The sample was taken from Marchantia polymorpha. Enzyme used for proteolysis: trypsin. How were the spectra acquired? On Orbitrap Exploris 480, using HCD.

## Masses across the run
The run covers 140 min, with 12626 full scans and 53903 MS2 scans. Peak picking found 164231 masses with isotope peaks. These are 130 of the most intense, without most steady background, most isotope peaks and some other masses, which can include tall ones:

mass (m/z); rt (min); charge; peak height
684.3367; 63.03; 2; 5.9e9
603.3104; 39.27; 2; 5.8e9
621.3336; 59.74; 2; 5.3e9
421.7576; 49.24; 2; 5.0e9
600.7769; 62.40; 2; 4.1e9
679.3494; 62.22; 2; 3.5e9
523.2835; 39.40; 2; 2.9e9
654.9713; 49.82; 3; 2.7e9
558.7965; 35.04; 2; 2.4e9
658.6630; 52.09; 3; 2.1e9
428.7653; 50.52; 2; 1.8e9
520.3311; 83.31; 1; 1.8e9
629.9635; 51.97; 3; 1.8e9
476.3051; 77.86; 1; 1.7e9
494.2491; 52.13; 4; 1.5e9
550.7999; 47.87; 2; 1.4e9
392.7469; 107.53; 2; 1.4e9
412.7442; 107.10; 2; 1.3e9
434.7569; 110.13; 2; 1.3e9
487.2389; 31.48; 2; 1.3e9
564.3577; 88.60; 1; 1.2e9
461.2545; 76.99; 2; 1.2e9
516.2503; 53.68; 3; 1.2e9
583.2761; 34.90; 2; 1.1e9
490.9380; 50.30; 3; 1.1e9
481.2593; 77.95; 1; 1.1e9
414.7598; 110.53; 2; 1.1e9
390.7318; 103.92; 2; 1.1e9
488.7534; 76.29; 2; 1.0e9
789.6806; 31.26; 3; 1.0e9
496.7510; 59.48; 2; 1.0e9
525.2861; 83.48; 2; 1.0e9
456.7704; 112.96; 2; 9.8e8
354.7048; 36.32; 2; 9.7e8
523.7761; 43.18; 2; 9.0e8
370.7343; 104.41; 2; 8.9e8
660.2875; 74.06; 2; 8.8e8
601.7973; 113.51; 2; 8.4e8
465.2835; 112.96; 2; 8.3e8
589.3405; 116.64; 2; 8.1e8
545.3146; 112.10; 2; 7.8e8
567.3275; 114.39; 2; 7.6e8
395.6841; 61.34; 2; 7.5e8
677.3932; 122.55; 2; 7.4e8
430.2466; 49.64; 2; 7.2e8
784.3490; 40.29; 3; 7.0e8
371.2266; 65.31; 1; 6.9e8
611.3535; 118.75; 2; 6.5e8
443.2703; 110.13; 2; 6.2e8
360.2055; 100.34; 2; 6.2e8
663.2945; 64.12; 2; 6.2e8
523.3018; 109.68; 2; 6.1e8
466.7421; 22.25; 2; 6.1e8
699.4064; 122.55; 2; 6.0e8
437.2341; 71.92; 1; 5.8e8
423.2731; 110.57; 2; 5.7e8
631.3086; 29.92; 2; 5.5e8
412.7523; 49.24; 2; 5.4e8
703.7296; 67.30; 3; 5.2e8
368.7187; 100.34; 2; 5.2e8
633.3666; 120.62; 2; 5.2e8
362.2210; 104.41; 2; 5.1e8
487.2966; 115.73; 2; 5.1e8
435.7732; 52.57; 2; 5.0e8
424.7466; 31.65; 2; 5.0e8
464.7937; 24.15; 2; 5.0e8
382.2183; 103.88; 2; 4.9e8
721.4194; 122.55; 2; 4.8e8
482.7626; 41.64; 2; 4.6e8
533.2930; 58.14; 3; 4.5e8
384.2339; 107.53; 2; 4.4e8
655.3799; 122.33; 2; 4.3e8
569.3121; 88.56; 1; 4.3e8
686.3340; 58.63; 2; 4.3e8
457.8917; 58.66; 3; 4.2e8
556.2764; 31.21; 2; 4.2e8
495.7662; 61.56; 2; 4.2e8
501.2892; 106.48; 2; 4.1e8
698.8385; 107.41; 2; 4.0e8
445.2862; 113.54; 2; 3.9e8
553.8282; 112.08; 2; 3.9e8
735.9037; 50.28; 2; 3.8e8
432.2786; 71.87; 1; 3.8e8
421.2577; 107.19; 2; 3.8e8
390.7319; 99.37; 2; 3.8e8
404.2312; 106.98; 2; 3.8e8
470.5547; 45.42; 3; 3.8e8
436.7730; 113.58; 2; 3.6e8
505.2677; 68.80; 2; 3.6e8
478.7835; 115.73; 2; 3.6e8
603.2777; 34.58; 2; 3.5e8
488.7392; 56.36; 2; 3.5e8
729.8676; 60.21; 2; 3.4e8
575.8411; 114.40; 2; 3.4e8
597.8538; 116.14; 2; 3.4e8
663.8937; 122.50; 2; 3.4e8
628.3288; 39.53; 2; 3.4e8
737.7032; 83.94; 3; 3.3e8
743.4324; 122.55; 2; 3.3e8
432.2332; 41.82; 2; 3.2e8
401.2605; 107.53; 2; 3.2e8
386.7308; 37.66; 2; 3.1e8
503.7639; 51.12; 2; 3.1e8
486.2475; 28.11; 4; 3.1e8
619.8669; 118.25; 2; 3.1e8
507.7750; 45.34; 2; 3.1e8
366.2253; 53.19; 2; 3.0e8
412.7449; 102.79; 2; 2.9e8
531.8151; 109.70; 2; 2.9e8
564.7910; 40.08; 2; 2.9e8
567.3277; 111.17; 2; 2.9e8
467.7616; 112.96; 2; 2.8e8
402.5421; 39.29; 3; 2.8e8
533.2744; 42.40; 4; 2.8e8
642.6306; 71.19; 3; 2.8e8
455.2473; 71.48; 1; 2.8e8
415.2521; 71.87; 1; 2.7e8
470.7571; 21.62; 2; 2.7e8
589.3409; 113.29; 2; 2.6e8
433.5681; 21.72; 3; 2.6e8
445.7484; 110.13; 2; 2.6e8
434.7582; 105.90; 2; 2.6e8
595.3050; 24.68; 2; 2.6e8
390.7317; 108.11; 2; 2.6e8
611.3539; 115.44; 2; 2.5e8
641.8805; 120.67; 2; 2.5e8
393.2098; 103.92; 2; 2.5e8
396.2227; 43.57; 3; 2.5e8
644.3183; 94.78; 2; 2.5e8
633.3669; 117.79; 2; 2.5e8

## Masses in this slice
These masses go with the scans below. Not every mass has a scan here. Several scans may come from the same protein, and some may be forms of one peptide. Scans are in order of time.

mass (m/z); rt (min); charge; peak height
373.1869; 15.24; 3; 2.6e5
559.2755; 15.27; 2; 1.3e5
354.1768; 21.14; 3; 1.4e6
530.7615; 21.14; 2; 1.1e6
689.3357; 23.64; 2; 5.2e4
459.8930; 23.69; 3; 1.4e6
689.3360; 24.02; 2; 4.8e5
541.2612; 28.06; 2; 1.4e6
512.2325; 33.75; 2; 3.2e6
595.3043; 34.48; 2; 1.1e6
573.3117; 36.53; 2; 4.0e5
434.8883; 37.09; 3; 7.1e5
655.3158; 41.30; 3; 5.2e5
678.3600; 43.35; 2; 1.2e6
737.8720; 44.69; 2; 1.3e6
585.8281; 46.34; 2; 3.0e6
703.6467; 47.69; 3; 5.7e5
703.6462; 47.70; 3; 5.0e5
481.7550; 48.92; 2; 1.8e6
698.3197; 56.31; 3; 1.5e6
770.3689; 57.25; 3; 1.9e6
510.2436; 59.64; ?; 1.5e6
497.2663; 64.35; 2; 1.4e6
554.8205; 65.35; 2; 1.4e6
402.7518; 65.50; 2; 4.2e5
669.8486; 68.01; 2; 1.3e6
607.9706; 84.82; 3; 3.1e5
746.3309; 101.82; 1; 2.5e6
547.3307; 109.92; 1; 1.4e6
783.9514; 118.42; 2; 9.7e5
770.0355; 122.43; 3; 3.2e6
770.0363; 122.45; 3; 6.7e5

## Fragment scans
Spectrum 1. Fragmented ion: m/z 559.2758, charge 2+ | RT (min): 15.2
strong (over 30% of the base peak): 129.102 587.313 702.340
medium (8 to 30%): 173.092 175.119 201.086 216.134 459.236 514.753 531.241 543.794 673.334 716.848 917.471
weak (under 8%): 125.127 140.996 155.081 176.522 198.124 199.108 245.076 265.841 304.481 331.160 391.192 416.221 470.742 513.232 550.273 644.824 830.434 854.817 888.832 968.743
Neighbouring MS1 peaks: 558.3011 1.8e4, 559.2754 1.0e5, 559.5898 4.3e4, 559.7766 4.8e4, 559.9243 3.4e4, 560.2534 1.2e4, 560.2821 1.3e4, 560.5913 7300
Assignments: 175.119 is y1 +R; 391.192 is y3 +SE; 587.313 is y5 +PV; 702.340 is y6 +D; 830.434 is y7 +K; 917.471 is y8 +S; 459.236 is y8^2+; 201.086 is b2 +AE; 531.241 is b5 +SKD; 514.753 is y9-H2O^2+; 513.232 is b5-H2O; 173.092 is a2; 550.273 is p-H2O^2+; 198.124 is internal-SK-H2O; 216.134 is internal-SK; 331.160 is internal-SKD
Proposed sequence: AESKDPVSER
Assignment confidence: confident
Next best: none close

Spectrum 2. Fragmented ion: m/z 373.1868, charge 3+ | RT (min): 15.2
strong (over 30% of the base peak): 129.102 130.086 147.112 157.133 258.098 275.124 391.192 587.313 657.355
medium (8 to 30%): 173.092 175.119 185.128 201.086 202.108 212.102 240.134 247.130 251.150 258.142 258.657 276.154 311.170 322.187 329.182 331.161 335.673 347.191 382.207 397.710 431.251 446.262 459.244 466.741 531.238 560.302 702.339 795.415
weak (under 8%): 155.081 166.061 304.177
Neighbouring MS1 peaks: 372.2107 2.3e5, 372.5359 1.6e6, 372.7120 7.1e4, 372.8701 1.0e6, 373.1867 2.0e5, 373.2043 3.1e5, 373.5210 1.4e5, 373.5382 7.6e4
The same neutral mass as scan 1, at another charge and at about the same time. Shared peaks include scan 1's b2, b5, y1, y3, y5 and y6.
Assignments: 175.119 is y1 +R; 391.192 is y3 +SE; 587.313 is y5 +PV; 702.339 is y6 +D; 201.086 is b2 +AE; 531.238 is b5 +SKD; 173.092 is a2
Proposed sequence: AESKDPVSER
Assignment confidence: confident
Next best: none close

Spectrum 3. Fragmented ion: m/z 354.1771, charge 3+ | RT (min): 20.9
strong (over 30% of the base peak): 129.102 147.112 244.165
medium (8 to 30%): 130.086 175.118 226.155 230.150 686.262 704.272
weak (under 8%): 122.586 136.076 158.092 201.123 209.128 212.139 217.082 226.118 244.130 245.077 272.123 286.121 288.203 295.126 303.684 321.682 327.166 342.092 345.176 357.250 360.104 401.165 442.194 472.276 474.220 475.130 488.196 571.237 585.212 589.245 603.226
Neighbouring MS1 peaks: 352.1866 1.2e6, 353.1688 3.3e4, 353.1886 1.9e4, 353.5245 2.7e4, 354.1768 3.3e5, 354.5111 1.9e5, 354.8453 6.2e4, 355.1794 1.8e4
Assignments: 147.112 is y1 +K; 244.165 is y2 +P; 122.586 is y2^2+; 357.250 is y3 +I; 472.276 is y4 +D; 230.150 is b2 +TK; 345.176 is b3 +D; 474.220 is b4 +E; 589.245 is b5 +D; 295.126 is b5^2+; 704.272 is b6 +D; 129.102 is y1-H2O; 130.086 is y1-NH3; 226.155 is y2-H2O; 212.139 is b2-H2O; 327.166 is b3-H2O; 571.237 is b5-H2O; 286.121 is b5-H2O^2+; 686.262 is b6-H2O; 217.082 is internal-DE-CO; 244.130 is internal-KD; 245.077 is internal-DE; 342.092 is internal-DED-H2O; 360.104 is internal-DED; 475.130 is internal-DEDD; 488.196 is internal-KDED
Proposed sequence: TKDEDDIPK
Assignment confidence: confident
Next best: none close

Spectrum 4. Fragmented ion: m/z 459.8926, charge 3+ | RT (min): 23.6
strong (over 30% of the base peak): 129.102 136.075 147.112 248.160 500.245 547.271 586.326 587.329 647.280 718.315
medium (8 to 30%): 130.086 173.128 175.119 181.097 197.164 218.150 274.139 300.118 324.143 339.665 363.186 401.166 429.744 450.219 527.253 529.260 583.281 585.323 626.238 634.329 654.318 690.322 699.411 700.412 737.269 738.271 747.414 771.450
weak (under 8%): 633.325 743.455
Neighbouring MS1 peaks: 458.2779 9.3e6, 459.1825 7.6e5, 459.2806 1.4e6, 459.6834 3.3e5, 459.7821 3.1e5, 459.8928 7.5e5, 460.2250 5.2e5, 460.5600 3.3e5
Assignments: 147.112 is y1 +K; 248.160 is y2 +T; 363.186 is y3 +D; 450.219 is y4 +S; 547.271 is y5 +P; 274.139 is y5^2+; 500.245 is b6; 647.280 is b7 +M[Oxidation]; 324.143 is b7^2+; 718.315 is b8 +A; 129.102 is y1-H2O; 130.086 is y1-NH3; 529.260 is y5-H2O; 583.281 is b7-CH4SO; 654.318 is b8-CH4SO; 690.322 is a8; 300.118 is internal-PSD; 401.166 is internal-PSDT
Proposed sequence: KADGAGM[Oxidation]ALPSDTK
Assignment confidence: confident
Next best: none close

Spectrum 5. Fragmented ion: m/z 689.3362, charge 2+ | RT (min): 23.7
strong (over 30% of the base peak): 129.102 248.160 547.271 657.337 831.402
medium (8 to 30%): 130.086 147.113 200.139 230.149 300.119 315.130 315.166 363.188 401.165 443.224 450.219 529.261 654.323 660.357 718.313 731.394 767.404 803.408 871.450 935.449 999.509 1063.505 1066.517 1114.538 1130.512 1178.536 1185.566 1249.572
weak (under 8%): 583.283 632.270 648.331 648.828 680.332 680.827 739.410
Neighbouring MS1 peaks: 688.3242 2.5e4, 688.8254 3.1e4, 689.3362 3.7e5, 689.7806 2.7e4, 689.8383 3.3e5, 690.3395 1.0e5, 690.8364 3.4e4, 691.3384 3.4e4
Same neutral mass as scan 4, at another charge and at about the same time. Shared peaks include that scan's b8, y1, y2, y3, y4 and y5.
Assignments: 147.113 is y1 +K; 248.160 is y2 +T; 363.188 is y3 +D; 450.219 is y4 +S; 547.271 is y5 +P; 660.357 is y6 +L; 731.394 is y7 +A; 935.449 is y9 +GM[Oxidation]; 1063.505 is y11 +GA; 1178.536 is y12 +D; 1249.572 is y13 +A; 200.139 is b2 +KA; 315.166 is b3 +D; 443.224 is b5 +GA; 718.313 is b8 +GM[Oxidation]A; 831.402 is b9 +L; 1130.512 is b12 +PSD; 129.102 is y1-H2O; 130.086 is y1-NH3; 230.149 is y2-H2O; 529.261 is y5-H2O; 871.450 is y9-CH4SO; 999.509 is y11-CH4SO; 1114.538 is y12-CH4SO; 1185.566 is y13-CH4SO; 583.283 is b7-CH4SO; 654.323 is b8-CH4SO; 767.404 is b9-CH4SO; 1066.517 is b12-CH4SO; 803.408 is a9; 657.337 is p-CH4SO^2+; 680.332 is p-H2O^2+; 680.827 is p-NH3^2+; 300.119 is internal-PSD; 315.130 is internal-ADGA; 401.165 is internal-PSDT
Proposed sequence: KADGAGM[Oxidation]ALPSDTK
Assignment confidence: confident
Next best: none close

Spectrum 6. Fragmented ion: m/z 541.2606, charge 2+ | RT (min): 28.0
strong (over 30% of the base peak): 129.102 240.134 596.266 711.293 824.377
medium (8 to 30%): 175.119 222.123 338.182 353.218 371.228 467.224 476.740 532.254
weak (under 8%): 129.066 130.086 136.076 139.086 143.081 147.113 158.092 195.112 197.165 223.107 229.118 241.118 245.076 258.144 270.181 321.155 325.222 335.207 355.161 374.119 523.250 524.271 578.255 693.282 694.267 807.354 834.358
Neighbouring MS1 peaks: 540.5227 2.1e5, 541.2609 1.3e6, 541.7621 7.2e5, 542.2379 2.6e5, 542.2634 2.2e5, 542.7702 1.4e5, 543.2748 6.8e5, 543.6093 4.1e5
Assignments: 175.119 is y1 +R; 338.182 is y2 +Y; 467.224 is y3 +E; 596.266 is y4 +E; 711.293 is y5 +D; 824.377 is y6 +I; 476.740 is y7^2+ +K; 258.144 is b2 +EK; 371.228 is b3 +I; 158.092 is y1-NH3; 321.155 is y2-NH3; 578.255 is y4-H2O; 693.282 is y5-H2O; 694.267 is y5-NH3; 807.354 is y6-NH3; 240.134 is b2-H2O; 241.118 is b2-NH3; 353.218 is b3-H2O; 532.254 is p-H2O^2+; 229.118 is internal-ID; 245.076 is internal-DE; 374.119 is internal-DEE; 136.076 is immonium Y
Proposed sequence: EKIDEEYR
Assignment confidence: confident
Next best: none close

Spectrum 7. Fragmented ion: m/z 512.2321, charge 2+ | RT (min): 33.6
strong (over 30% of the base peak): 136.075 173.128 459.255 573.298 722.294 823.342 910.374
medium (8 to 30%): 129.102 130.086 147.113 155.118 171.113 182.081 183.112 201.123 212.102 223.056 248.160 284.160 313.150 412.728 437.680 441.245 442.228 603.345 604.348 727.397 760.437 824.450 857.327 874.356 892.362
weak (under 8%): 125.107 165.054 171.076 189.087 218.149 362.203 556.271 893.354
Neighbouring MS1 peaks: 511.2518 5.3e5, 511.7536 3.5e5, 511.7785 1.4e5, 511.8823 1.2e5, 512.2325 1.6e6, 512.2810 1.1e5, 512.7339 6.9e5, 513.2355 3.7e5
Assignments: 147.113 is y1 +K; 248.160 is y2 +T; 362.203 is y3 +N; 459.255 is y4 +P; 573.298 is y5 +N; 722.294 is y6 +C[Methylthio]; 823.342 is y7 +T; 910.374 is y8 +S; 201.123 is b2 +LS; 129.102 is y1-H2O; 130.086 is y1-NH3; 441.245 is y4-H2O; 442.228 is y4-NH3; 556.271 is y5-NH3; 892.362 is y8-H2O; 893.354 is y8-NH3; 183.112 is b2-H2O; 284.160 is b3-H2O; 173.128 is a2; 171.076 is internal-ST-H2O; 189.087 is internal-ST; 212.102 is internal-NP; 313.150 is internal-PNT
Proposed sequence: LSTC[Methylthio]NPNTK
Assignment confidence: confident
Next best: none close

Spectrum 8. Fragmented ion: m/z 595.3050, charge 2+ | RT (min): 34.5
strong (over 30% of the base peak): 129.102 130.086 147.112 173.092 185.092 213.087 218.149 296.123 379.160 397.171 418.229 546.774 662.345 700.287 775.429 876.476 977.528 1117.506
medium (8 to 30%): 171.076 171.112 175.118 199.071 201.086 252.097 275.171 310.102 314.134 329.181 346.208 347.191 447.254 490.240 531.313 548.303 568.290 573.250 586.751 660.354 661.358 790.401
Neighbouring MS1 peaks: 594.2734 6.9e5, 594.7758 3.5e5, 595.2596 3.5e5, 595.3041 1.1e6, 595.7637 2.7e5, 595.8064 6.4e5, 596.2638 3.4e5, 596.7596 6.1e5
Assignments: 147.112 is y1 +K; 218.149 is y2 +A; 275.171 is y3 +G; 346.208 is y4 +A; 447.254 is y5 +T; 548.303 is y6 +T; 662.345 is y7 +N; 775.429 is y8 +I; 876.476 is y9 +T; 977.528 is y10 +T; 213.087 is b2 +DP; 314.134 is b3 +T; 129.102 is y1-H2O; 130.086 is y1-NH3; 329.181 is y4-NH3; 296.123 is b3-H2O; 397.171 is b4-H2O; 185.092 is a2; 173.092 is internal-TA
Proposed sequence: DPTTINTTAGAK
Assignment confidence: confident
Next best: none close

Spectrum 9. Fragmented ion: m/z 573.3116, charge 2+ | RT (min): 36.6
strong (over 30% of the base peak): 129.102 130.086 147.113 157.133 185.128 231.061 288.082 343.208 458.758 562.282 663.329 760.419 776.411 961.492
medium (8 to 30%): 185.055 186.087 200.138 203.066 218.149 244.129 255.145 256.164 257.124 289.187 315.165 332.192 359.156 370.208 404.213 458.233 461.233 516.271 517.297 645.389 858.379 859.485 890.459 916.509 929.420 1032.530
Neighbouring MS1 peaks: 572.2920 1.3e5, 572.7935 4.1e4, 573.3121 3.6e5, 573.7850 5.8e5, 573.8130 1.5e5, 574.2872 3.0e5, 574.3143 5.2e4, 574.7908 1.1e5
Assignments: 147.113 is y1 +K; 332.192 is y3 +QG; 461.233 is y4 +E; 562.282 is y5 +T; 663.329 is y6 +T; 776.411 is y7 +I; 890.459 is y8 +N; 961.492 is y9 +A; 1032.530 is y10 +A; 185.128 is b2 +LA; 256.164 is b3 +A; 370.208 is b4 +N; 129.102 is y1-H2O; 130.086 is y1-NH3; 315.165 is y3-NH3; 157.133 is a2; 186.087 is internal-AN; 257.124 is internal-AAN; 359.156 is internal-TEQ
Proposed sequence: LAANITTEQGK
Assignment confidence: confident
Next best: none close
Further peaks fit a co-eluting peptide: DDGVDKLDAAK (2+), giving 218.149 is y2; 231.061 is b2; 288.082 is b3; 289.187 is y3; 404.213 is y4; 517.297 is y5; 645.389 is y6; 760.419 is y7; 858.379 is b8; 859.485 is y8; 916.509 is y9; 929.420 is b9

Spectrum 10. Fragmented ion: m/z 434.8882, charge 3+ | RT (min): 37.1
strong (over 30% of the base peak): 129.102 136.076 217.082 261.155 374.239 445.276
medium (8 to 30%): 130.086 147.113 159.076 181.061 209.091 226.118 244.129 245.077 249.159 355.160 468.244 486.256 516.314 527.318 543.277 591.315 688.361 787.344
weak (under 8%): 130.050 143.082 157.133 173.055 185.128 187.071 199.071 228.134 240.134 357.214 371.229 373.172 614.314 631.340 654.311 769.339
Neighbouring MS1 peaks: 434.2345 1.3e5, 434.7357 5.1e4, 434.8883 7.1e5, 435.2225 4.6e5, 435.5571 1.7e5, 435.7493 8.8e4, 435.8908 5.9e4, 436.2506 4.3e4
Assignments: 147.113 is y1 +K; 261.155 is y2 +N; 374.239 is y3 +L; 445.276 is y4 +A; 516.314 is y5 +A; 631.340 is y6 +D; 688.361 is y7 +G; 245.077 is b2 +DE; 373.172 is b3 +K; 486.256 is b4 +L; 787.344 is b7 +EGD; 129.102 is y1-H2O; 130.086 is y1-NH3; 244.129 is y2-NH3; 357.214 is y3-NH3; 614.314 is y6-NH3; 355.160 is b3-H2O; 468.244 is b4-H2O; 654.311 is b6-H2O; 769.339 is b7-H2O; 217.082 is a2; 143.082 is internal-AA; 157.133 is internal-AL-CO; 159.076 is internal-EG-CO; 173.055 is internal-GD; 185.128 is internal-AL; 187.071 is internal-EG; 228.134 is internal-LN; 371.229 is internal-EKL
Proposed sequence: DEKLEGDAALNK
Assignment confidence: confident
Next best: none close

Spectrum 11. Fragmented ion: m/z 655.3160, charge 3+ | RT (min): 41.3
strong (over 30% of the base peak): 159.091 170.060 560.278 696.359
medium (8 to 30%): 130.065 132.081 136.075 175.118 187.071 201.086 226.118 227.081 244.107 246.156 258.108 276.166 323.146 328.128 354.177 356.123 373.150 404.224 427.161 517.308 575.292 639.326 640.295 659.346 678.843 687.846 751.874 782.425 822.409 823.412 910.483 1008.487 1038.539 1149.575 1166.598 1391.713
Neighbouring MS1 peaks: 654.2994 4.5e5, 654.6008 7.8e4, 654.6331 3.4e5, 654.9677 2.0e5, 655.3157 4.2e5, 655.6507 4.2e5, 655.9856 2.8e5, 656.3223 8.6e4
Assignments: 175.118 is y1 +R; 276.166 is y2 +T; 404.224 is y3 +Q; 517.308 is y4 +L; 782.425 is y6 +QH; 910.483 is y7 +Q; 1038.539 is y8 +Q; 1166.598 is y9 +Q; 1391.713 is y11 +PQ; 696.359 is y11^2+; 244.107 is b2 +WG; 373.150 is b3 +E; 1149.575 is y9-NH3; 575.292 is y9-NH3^2+; 639.326 is y10-NH3^2+; 687.846 is y11-NH3^2+; 751.874 is y12-H2O^2+; 187.071 is internal-GE; 201.086 is internal-EA; 226.118 is internal-PQ; 258.108 is internal-GEA; 354.177 is internal-PQQ; 159.091 is immonium W
Proposed sequence: WGEAEPQQQQQHLQTR
Assignment confidence: confident
Next best: none close

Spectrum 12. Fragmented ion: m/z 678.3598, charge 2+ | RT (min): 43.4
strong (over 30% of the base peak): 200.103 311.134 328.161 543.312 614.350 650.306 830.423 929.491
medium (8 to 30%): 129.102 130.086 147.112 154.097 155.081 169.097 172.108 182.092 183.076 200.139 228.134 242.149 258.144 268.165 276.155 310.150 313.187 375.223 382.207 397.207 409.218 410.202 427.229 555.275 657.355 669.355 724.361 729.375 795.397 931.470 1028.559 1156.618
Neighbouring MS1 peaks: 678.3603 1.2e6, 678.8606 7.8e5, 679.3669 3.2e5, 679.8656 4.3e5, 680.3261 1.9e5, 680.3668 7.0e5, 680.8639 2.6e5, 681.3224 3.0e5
Assignments: 147.112 is y1 +K; 276.155 is y2 +E; 375.223 is y3 +V; 543.312 is y5 +PA; 614.350 is y6 +A; 729.375 is y7 +D; 830.423 is y8 +T; 929.491 is y9 +V; 1028.559 is y10 +V; 1156.618 is y11 +Q; 200.103 is b2 +QA; 328.161 is b3 +Q; 427.229 is b4 +V; 129.102 is y1-H2O; 130.086 is y1-NH3; 258.144 is y2-H2O; 182.092 is b2-H2O; 183.076 is b2-NH3; 310.150 is b3-H2O; 311.134 is b3-NH3; 409.218 is b4-H2O; 410.202 is b4-NH3; 724.361 is b7-H2O; 795.397 is b8-H2O; 172.108 is a2; 669.355 is p-H2O^2+; 169.097 is internal-AP; 200.139 is internal-QV-CO; 228.134 is internal-QV; 268.165 is internal-PAV; 397.207 is internal-PAVE
Proposed sequence: QAQVVTDAPAVEK
Assignment confidence: confident
Next best: none close

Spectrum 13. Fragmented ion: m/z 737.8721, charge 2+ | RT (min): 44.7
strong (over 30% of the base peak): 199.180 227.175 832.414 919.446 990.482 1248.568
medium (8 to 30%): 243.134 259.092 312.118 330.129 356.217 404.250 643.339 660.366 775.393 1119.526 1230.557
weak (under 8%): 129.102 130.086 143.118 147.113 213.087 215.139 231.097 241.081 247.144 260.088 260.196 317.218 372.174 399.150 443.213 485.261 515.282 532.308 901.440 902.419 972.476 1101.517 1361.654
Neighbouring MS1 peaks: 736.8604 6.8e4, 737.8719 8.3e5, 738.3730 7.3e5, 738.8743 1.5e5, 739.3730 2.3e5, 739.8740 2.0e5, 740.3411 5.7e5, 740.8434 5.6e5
Assignments: 147.113 is y1 +K; 260.196 is y2 +L; 317.218 is y3 +G; 404.250 is y4 +S; 532.308 is y5 +Q; 660.366 is y6 +Q; 775.393 is y7 +D; 832.414 is y8 +G; 919.446 is y9 +S; 990.482 is y10 +A; 1119.526 is y11 +E; 1248.568 is y12 +E; 1361.654 is y13 +I; 227.175 is b2 +LI; 356.217 is b3 +E; 485.261 is b4 +E; 129.102 is y1-H2O; 130.086 is y1-NH3; 515.282 is y5-NH3; 901.440 is y9-H2O; 902.419 is y9-NH3; 972.476 is y10-H2O; 1101.517 is y11-H2O; 1230.557 is y12-H2O; 199.180 is a2; 215.139 is internal-IE-CO; 231.097 is internal-EE-CO; 241.081 is internal-EE-H2O; 243.134 is internal-IE; 259.092 is internal-EE; 260.088 is internal-SGD; 312.118 is internal-EEA-H2O; 330.129 is internal-EEA; 372.174 is internal-IEE; 443.213 is internal-IEEA
Proposed sequence: LIEEASGDQQSGLK
Assignment confidence: confident
Next best: none close

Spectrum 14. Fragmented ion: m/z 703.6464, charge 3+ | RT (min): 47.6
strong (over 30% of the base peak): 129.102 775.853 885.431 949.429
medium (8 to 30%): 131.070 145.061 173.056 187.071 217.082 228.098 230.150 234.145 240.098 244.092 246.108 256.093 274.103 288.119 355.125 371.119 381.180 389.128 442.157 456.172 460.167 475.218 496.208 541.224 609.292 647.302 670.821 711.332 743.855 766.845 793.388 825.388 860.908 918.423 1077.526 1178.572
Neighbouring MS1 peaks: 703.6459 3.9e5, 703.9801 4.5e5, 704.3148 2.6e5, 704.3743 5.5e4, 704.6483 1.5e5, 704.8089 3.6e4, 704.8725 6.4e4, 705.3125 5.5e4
Assignments: 234.145 is y2 +SK; 381.180 is y3 +M[Oxidation]; 496.208 is y4 +D; 609.292 is y5 +I; 949.429 is y8 +PQD; 475.218 is y8^2+; 1077.526 is y9 +K; 1178.572 is y10 +T; 647.302 is y11^2+ +D; 711.332 is y12^2+ +Q; 775.853 is y13^2+ +E; 825.388 is y14^2+ +V; 860.908 is y15^2+ +A; 918.423 is y16^2+ +D; 173.056 is b2 +DG; 274.103 is b3 +T; 389.128 is b4 +D; 460.167 is b5 +A; 129.102 is y1-H2O; 885.431 is y8-CH4SO; 743.855 is y13-CH4SO^2+; 766.845 is y13-H2O^2+; 793.388 is y14-CH4SO^2+; 256.093 is b3-H2O; 371.119 is b4-H2O; 442.157 is b5-H2O; 541.224 is b6-H2O; 145.061 is a2; 246.108 is a3; 187.071 is internal-DA; 217.082 is internal-TD; 230.150 is internal-TK; 244.092 is internal-QD; 288.119 is internal-TDA
Proposed sequence: DGTDAVEQDTKPQDIDM[Oxidation]SK
Assignment confidence: confident
Next best: none close

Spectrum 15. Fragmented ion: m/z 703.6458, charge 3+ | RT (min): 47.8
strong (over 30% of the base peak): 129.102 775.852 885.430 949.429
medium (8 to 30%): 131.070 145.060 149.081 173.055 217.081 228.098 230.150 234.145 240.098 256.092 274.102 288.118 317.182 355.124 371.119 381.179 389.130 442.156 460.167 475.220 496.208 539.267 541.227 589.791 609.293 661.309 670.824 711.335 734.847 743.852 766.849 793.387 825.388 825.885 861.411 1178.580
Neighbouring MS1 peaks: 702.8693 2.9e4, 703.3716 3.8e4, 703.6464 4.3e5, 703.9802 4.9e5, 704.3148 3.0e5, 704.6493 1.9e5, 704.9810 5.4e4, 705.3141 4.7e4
The same precursor as scan 14 and at about the same time. Shared peaks include that scan's y4, y5, y8, y8^2+, y10, y12^2+, y13^2+ and y14^2+.
Assignments: 234.145 is y2 +SK; 381.179 is y3 +M[Oxidation]; 496.208 is y4 +D; 609.293 is y5 +I; 949.429 is y8 +PQD; 475.220 is y8^2+; 539.267 is y9^2+ +K; 1178.580 is y10 +T; 589.791 is y10^2+; 711.335 is y12^2+ +QD; 775.852 is y13^2+ +E; 825.388 is y14^2+ +V; 173.055 is b2 +DG; 274.102 is b3 +T; 389.130 is b4 +D; 460.167 is b5 +A; 129.102 is y1-H2O; 317.182 is y3-CH4SO; 885.430 is y8-CH4SO; 743.852 is y13-CH4SO^2+; 766.849 is y13-H2O^2+; 793.387 is y14-CH4SO^2+; 256.092 is b3-H2O; 371.119 is b4-H2O; 442.156 is b5-H2O; 541.227 is b6-H2O; 145.060 is a2; 217.081 is internal-TD; 230.150 is internal-TK; 288.118 is internal-TDA; 825.885 is y14^2+ 13C
Proposed sequence: DGTDAVEQDTKPQDIDM[Oxidation]SK
Assignment confidence: confident
Next best: none close

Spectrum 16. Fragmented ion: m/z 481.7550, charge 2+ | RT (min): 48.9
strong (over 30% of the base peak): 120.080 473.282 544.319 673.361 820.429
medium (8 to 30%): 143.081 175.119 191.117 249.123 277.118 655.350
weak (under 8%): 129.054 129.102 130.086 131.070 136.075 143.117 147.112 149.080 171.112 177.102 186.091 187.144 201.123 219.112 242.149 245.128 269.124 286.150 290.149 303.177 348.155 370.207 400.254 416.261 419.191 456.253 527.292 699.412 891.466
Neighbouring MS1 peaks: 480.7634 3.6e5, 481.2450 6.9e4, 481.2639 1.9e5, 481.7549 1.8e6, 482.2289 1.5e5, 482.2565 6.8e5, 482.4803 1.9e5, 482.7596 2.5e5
Assignments: 175.119 is y1 +R; 303.177 is y2 +Q; 416.261 is y3 +L; 473.282 is y4 +G; 544.319 is y5 +A; 673.361 is y6 +E; 820.429 is y7 +F; 891.466 is y8 +A; 143.081 is b2 +AA; 290.149 is b3 +F; 419.191 is b4 +E; 286.150 is y2-NH3; 456.253 is y4-NH3; 527.292 is y5-NH3; 655.350 is y6-H2O; 143.117 is internal-GL-CO; 171.112 is internal-GL; 191.117 is internal-AF-CO; 219.112 is internal-AF; 242.149 is internal-LQ; 249.123 is internal-FE-CO; 277.118 is internal-FE; 348.155 is internal-AFE; 370.207 is internal-AGLQ; 120.080 is immonium F
Proposed sequence: AAFEAGLQR
Assignment confidence: confident
Next best: none close

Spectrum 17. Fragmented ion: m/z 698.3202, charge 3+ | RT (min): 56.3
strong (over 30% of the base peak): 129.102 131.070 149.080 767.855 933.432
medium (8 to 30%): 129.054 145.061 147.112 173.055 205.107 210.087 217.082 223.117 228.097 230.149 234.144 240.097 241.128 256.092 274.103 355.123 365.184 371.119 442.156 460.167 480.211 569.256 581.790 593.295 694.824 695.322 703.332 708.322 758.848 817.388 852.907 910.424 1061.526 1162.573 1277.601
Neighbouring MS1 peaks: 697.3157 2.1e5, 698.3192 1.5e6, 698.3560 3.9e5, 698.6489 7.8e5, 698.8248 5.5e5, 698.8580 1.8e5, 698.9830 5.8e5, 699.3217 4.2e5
Against scan 15, the neutral mass is about 15.98 Da lighter. Shared peaks include that scan's b2, b3, b5 and y2. Moved by the same mass, divided by the ion's charge: that scan's y8 to 933.432, y10^2+ to 581.790, y12^2+ to 703.332, y13^2+ to 767.855, y14^2+ to 817.388.
Assignments: 147.112 is y1 +K; 234.144 is y2 +S; 365.184 is y3 +M; 480.211 is y4 +D; 593.295 is y5 +I; 708.322 is y6 +D; 933.432 is y8 +PQ; 1061.526 is y9 +K; 1162.573 is y10 +T; 581.790 is y10^2+; 1277.601 is y11 +D; 703.332 is y12^2+ +Q; 767.855 is y13^2+ +E; 817.388 is y14^2+ +V; 852.907 is y15^2+ +A; 910.424 is y16^2+ +D; 173.055 is b2 +DG; 274.103 is b3 +T; 460.167 is b5 +DA; 129.102 is y1-H2O; 694.824 is y12-NH3^2+; 758.848 is y13-H2O^2+; 256.092 is b3-H2O; 371.119 is b4-H2O; 442.156 is b5-H2O; 145.061 is a2; 217.082 is internal-TD; 230.149 is internal-TK; 569.256 is internal-PQDID; 695.322 is y12-NH3^2+ 13C
Proposed sequence: DGTDAVEQDTKPQDIDMSK
Assignment confidence: probable
Next best: none close

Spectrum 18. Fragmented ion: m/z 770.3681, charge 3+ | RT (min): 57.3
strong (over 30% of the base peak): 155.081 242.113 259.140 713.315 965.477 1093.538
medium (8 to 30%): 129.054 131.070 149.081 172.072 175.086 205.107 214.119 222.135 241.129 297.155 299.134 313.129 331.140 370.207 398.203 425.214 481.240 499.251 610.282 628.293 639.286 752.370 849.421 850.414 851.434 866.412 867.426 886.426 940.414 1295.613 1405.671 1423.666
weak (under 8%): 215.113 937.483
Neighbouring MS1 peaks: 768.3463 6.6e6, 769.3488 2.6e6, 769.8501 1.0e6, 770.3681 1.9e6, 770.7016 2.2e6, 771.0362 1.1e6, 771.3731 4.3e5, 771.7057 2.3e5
Assignments: -
Proposed sequence: none found

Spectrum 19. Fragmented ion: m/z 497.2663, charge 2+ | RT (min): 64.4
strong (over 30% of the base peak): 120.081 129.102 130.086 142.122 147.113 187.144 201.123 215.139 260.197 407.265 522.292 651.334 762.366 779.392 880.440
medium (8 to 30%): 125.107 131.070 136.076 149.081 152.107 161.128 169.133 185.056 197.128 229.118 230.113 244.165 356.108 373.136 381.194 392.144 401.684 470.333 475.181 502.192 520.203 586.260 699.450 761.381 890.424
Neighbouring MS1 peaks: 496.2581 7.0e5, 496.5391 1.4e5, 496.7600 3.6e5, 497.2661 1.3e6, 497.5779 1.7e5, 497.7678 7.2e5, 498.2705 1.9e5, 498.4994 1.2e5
Assignments: 147.113 is y1 +K; 260.197 is y2 +L; 407.265 is y3 +F; 522.292 is y4 +D; 651.334 is y5 +E; 779.392 is y6 +Q; 880.440 is y7 +T; 215.139 is b2 +LT; 129.102 is y1-H2O; 130.086 is y1-NH3; 761.381 is y6-H2O; 762.366 is y6-NH3; 381.194 is y6-H2O^2+; 197.128 is b2-H2O; 187.144 is a2; 230.113 is internal-TQ; 373.136 is internal-QED; 392.144 is internal-EDF; 520.203 is internal-QEDF; 120.081 is immonium F
Proposed sequence: LTQEDFLK
Assignment confidence: confident
Next best: none close

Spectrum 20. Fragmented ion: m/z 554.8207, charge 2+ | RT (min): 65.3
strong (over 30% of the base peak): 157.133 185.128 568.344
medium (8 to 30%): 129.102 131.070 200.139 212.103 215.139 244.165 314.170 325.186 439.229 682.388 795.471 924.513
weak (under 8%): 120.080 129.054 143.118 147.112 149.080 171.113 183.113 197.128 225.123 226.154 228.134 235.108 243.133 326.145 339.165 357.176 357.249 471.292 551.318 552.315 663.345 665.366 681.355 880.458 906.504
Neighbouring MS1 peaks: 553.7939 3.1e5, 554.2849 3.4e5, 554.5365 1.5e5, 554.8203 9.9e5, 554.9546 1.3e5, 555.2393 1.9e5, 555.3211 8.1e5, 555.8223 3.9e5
Assignments: 147.112 is y1 +K; 244.165 is y2 +P; 357.249 is y3 +L; 471.292 is y4 +N; 568.344 is y5 +P; 682.388 is y6 +N; 795.471 is y7 +L; 924.513 is y8 +E; 185.128 is b2 +AI; 314.170 is b3 +E; 129.102 is y1-H2O; 226.154 is y2-H2O; 551.318 is y5-NH3; 665.366 is y6-NH3; 906.504 is y8-H2O; 157.133 is a2; 200.139 is internal-LN-CO; 212.103 is internal-NP; 215.139 is internal-IE-CO; 225.123 is internal-IE-H2O; 228.134 is internal-LN; 243.133 is internal-IE; 325.186 is internal-LNP; 326.145 is internal-NPN; 339.165 is internal-ELN-H2O; 357.176 is internal-ELN; 439.229 is internal-LNPN
Proposed sequence: AIELNPNLPK
Assignment confidence: confident
Next best: none close

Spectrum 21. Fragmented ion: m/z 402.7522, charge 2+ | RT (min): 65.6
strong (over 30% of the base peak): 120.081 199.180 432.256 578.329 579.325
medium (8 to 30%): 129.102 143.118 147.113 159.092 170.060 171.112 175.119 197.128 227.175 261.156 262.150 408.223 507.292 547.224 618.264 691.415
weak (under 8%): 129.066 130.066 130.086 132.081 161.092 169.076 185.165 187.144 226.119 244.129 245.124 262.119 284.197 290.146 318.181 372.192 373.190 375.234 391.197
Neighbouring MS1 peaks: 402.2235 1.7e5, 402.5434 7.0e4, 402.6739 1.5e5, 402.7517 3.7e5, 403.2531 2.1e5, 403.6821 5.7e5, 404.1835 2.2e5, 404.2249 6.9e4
Assignments: 147.113 is y1 +K; 261.156 is y2 +N; 408.223 is y3 +F; 507.292 is y4 +V; 578.329 is y5 +A; 691.415 is y6 +L; 227.175 is b2 +LL; 129.102 is y1-H2O; 130.086 is y1-NH3; 244.129 is y2-NH3; 391.197 is y3-NH3; 199.180 is a2; 143.118 is internal-AV-CO; 171.112 is internal-AV; 262.119 is internal-FN; 284.197 is internal-LAV; 318.181 is internal-AVF; 120.081 is immonium F
Proposed sequence: LLAVFNK
Assignment confidence: confident
Next best: none close

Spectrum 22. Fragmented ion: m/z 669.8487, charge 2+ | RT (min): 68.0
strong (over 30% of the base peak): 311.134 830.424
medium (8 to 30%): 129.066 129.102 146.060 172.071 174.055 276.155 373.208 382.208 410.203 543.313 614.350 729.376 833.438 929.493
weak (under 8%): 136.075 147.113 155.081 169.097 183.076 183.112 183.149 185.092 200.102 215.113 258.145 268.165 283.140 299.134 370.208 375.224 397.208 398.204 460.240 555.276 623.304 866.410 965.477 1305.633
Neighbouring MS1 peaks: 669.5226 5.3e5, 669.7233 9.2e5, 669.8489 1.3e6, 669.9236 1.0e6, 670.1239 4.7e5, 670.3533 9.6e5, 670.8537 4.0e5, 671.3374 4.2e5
Against scan 12, the neutral mass is about 17.02 Da lighter. Shared peaks include that scan's y1, y2, y3, y5, y6, y7, y8 and y9. Moved by the same mass: that scan's b2 to 183.076, b3 to 311.134, b4 to 410.203.
Assignments: 147.113 is y1 +K; 276.155 is y2 +E; 375.224 is y3 +V; 543.313 is y5 +PA; 614.350 is y6 +A; 729.376 is y7 +D; 830.424 is y8 +T; 929.493 is y9 +V; 183.076 is b2 +[Gln->pyro-Glu]-QA; 311.134 is b3 +Q; 410.203 is b4 +V; 129.102 is y1-H2O; 258.145 is y2-H2O; 155.081 is a2; 283.140 is a3; 382.208 is a4; 169.097 is internal-AP; 200.102 is internal-AQ; 268.165 is internal-PAV; 397.208 is internal-PAVE
Proposed sequence: [Gln->pyro-Glu]-QAQVVTDAPAVEK
Assignment confidence: confident
Next best: none close

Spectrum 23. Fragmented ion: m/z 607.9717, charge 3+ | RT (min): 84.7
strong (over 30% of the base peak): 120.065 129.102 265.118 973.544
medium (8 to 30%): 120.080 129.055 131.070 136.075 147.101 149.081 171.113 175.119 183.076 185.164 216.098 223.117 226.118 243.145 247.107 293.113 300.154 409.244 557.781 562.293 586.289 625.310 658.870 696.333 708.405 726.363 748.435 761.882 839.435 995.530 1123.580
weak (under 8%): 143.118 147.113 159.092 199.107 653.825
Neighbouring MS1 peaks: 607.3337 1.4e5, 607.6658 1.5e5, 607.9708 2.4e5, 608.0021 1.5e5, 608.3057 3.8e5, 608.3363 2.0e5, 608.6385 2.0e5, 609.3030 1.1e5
Assignments: 175.119 is y1 +R; 839.435 is y7; 995.530 is y9 +GV; 1123.580 is y11 +GA; 562.293 is y11^2+; 726.363 is y15^2+; 761.882 is y16^2+ +A; 300.154 is b3 +[Acetyl]-SAV; 183.076 is b2-H2O
Proposed sequence: [Acetyl]-SAVADGGVGAGVHEVLGER
Assignment confidence: probable
Next best: none close

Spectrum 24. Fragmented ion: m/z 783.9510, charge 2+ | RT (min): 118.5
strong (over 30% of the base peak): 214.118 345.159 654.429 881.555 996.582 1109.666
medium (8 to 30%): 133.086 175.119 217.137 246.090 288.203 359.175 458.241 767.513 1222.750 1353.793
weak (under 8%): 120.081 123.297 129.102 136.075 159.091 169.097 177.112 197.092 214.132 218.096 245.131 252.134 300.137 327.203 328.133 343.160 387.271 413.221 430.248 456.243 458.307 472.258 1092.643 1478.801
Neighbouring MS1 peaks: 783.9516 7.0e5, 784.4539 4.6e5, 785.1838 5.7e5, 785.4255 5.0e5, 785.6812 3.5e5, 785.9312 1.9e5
Assignments: 175.119 is y1 +R; 288.203 is y2 +L; 387.271 is y3 +V; 458.307 is y4 +A; 654.429 is y6 +PV; 767.513 is y7 +L; 881.555 is y8 +N; 996.582 is y9 +D; 1109.666 is y10 +L; 1222.750 is y11 +I; 1353.793 is y12 +M; 214.118 is b2 +VN; 345.159 is b3 +M; 458.241 is b4 +I; 1092.643 is y10-NH3; 197.092 is b2-NH3; 328.133 is b3-NH3; 430.248 is a4; 217.137 is internal-MI-CO; 218.096 is internal-NM-CO; 245.131 is internal-MI; 246.090 is internal-NM; 343.160 is internal-LDN; 359.175 is internal-NMI; 456.243 is internal-ILDN; 472.258 is internal-NMIL
Proposed sequence: VNMILDNLPVAVLR
Assignment confidence: confident
Next best: none close

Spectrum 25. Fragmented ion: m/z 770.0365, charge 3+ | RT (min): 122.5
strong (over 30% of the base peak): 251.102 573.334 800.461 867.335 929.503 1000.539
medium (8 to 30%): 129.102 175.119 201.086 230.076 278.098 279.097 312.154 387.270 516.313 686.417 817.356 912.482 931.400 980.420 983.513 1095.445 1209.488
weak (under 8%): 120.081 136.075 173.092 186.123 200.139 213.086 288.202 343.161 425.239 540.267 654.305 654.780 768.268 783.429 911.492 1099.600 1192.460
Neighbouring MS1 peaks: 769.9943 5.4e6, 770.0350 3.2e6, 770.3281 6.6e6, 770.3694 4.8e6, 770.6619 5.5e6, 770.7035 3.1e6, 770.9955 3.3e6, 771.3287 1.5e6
Assignments: 175.119 is y1 +R; 288.202 is y2 +L; 387.270 is y3 +V; 516.313 is y4 +E; 573.334 is y5 +G; 686.417 is y6 +L; 800.461 is y7 +N; 929.503 is y8 +E; 1000.539 is y9 +A; 1099.600 is y10 +V; 279.097 is b2 +DY; 768.268 is b6; 867.335 is b7 +V; 980.420 is b8 +I; 1095.445 is b9 +D; 1209.488 is b10 +N; 654.780 is b11^2+ +V; 783.429 is y7-NH3; 911.492 is y8-H2O; 912.482 is y8-NH3; 983.513 is y9-NH3; 1192.460 is b10-NH3; 251.102 is a2; 173.092 is internal-AE-CO; 201.086 is internal-AE; 213.086 is internal-PD; 230.076 is internal-DN; 278.098 is internal-C[Methylthio]K; 312.154 is internal-PDV; 343.161 is internal-IDN; 425.239 is internal-PDVI; 540.267 is internal-PDVID; 654.305 is internal-PDVIDN; 136.075 is immonium Y
Proposed sequence: DYC[Methylthio]KPDVIDNVAENLGEVLR
Assignment confidence: confident
Next best: none close

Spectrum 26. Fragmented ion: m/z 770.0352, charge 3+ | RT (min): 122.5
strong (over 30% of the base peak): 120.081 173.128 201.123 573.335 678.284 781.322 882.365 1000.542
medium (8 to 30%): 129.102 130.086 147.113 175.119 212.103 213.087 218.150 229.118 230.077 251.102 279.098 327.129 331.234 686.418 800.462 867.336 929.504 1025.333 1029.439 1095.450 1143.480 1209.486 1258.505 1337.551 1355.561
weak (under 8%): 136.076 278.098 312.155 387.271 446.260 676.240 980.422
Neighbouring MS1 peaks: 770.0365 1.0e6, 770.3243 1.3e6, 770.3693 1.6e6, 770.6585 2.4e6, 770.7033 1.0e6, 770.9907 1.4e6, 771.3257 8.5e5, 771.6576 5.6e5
The same precursor as scan 25 and at about the same time. Shared peaks include scan 25's b10, y1, y3, y5, y6, y7, y8 and y9.
Assignments: 175.119 is y1 +R; 387.271 is y3 +VL; 573.335 is y5 +GE; 686.418 is y6 +L; 800.462 is y7 +N; 929.504 is y8 +E; 1000.542 is y9 +A; 279.098 is b2 +DY; 867.336 is b7; 980.422 is b8 +I; 1095.450 is b9 +D; 1209.486 is b10 +N; 251.102 is a2; 312.155 is internal-PDV; 136.076 is immonium Y
Proposed sequence: DYC[Methylthio]KPDVIDNVAENLGEVLR
Assignment confidence: confident
Next best: none close

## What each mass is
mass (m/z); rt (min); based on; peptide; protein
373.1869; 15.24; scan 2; AESKDPVSER; ABC transporter domain-containing protein (A0A176WB83)
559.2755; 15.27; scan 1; AESKDPVSER; ABC transporter domain-containing protein (A0A176WB83)
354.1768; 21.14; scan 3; TKDEDDIPK; Transmembrane 9 superfamily member (A0AAF6BA44)
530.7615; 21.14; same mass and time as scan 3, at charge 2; TKDEDDIPK; Transmembrane 9 superfamily member (A0AAF6BA44)
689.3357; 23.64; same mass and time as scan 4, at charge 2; KADGAGM[Oxidation]ALPSDTK; AP-1 complex subunit gamma (A0A176W8X5)
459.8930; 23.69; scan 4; KADGAGM[Oxidation]ALPSDTK; AP-1 complex subunit gamma (A0A176W8X5)
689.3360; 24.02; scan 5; KADGAGM[Oxidation]ALPSDTK; AP-1 complex subunit gamma (A0A176W8X5)
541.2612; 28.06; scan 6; EKIDEEYR; Transmembrane 9 superfamily member (A0AAF6BA44)
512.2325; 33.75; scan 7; LSTC[Methylthio]NPNTK; Transmembrane 9 superfamily member (A0AAF6BA44)
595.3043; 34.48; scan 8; DPTTINTTAGAK; ABC transporter domain-containing protein (A0A176WB83)
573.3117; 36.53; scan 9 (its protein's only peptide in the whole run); LAANITTEQGK; methylmalonate-semialdehyde dehydrogenase (CoA acylating) (A0A176VVT7) (rests on one peptide)
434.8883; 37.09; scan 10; DEKLEGDAALNK; Uncharacterized protein (A0A176WGM4)
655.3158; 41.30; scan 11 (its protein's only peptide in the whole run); WGEAEPQQQQQHLQTR; TBCC domain-containing protein 1 (A0A176VKM6) (rests on one peptide)
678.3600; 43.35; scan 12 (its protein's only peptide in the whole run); QAQVVTDAPAVEK; Smr domain-containing protein (A0AAF6BYE4) (rests on one peptide)
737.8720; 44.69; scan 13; LIEEASGDQQSGLK; Uncharacterized protein (A0A176WGM4)
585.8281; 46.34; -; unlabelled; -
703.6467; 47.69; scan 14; DGTDAVEQDTKPQDIDM[Oxidation]SK; ABC transporter domain-containing protein (A0A176WB83)
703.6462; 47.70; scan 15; DGTDAVEQDTKPQDIDM[Oxidation]SK; ABC transporter domain-containing protein (A0A176WB83)
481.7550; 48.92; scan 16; AAFEAGLQR; Uncharacterized protein (A0A176WGM4)
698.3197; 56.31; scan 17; DGTDAVEQDTKPQDIDMSK; ABC transporter domain-containing protein (A0A176WB83)
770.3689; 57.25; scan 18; unlabelled; -
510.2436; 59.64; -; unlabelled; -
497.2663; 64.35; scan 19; LTQEDFLK; rRNA adenine N(6)-methyltransferase (A0A176VN13)
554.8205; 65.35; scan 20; AIELNPNLPK; Uncharacterized protein (A0A176WGM4)
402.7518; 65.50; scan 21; LLAVFNK; rRNA adenine N(6)-methyltransferase (A0A176VN13)
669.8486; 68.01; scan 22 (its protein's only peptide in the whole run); [Gln->pyro-Glu]-QAQVVTDAPAVEK; Smr domain-containing protein (A0AAF6BYE4) (rests on one peptide)
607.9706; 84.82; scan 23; [Acetyl]-SAVADGGVGAGVHEVLGER; ABC transporter domain-containing protein (A0A176WB83)
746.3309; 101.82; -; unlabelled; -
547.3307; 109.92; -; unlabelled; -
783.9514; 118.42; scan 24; VNMILDNLPVAVLR; Transmembrane 9 superfamily member (A0AAF6BA44)
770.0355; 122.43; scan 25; DYC[Methylthio]KPDVIDNVAENLGEVLR; Transmembrane 9 superfamily member (A0AAF6BA44)
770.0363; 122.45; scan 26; DYC[Methylthio]KPDVIDNVAENLGEVLR; Transmembrane 9 superfamily member (A0AAF6BA44)

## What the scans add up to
- Scans 1, 2, 8, 14, 15, 17 and 23: 4 peptides of ABC transporter domain-containing protein (AXG93_4201s1400, A0A176WB83). These scans cover residues 2-20, 277-288 and 299-327 of its 742 residues.
- Scans 3, 6, 7, 24, 25 and 26: 5 peptides of Transmembrane 9 superfamily member (Mp_4g15200, A0AAF6BA44). These scans cover residues 71-90, 128-158 and 227-235 of its 647 residues.
- Scans 10, 13, 16 and 20: 4 peptides of Uncharacterized protein (AXG93_3017s1510, A0A176WGM4). These scans cover residues 62-71, 91-99, 117-130 and 311-322 of its 378 residues.
- Scans 19 and 21: 2 peptides of rRNA adenine N(6)-methyltransferase (AXG93_3491s1110, A0A176VN13). These scans cover residues 357-371 of its 377 residues.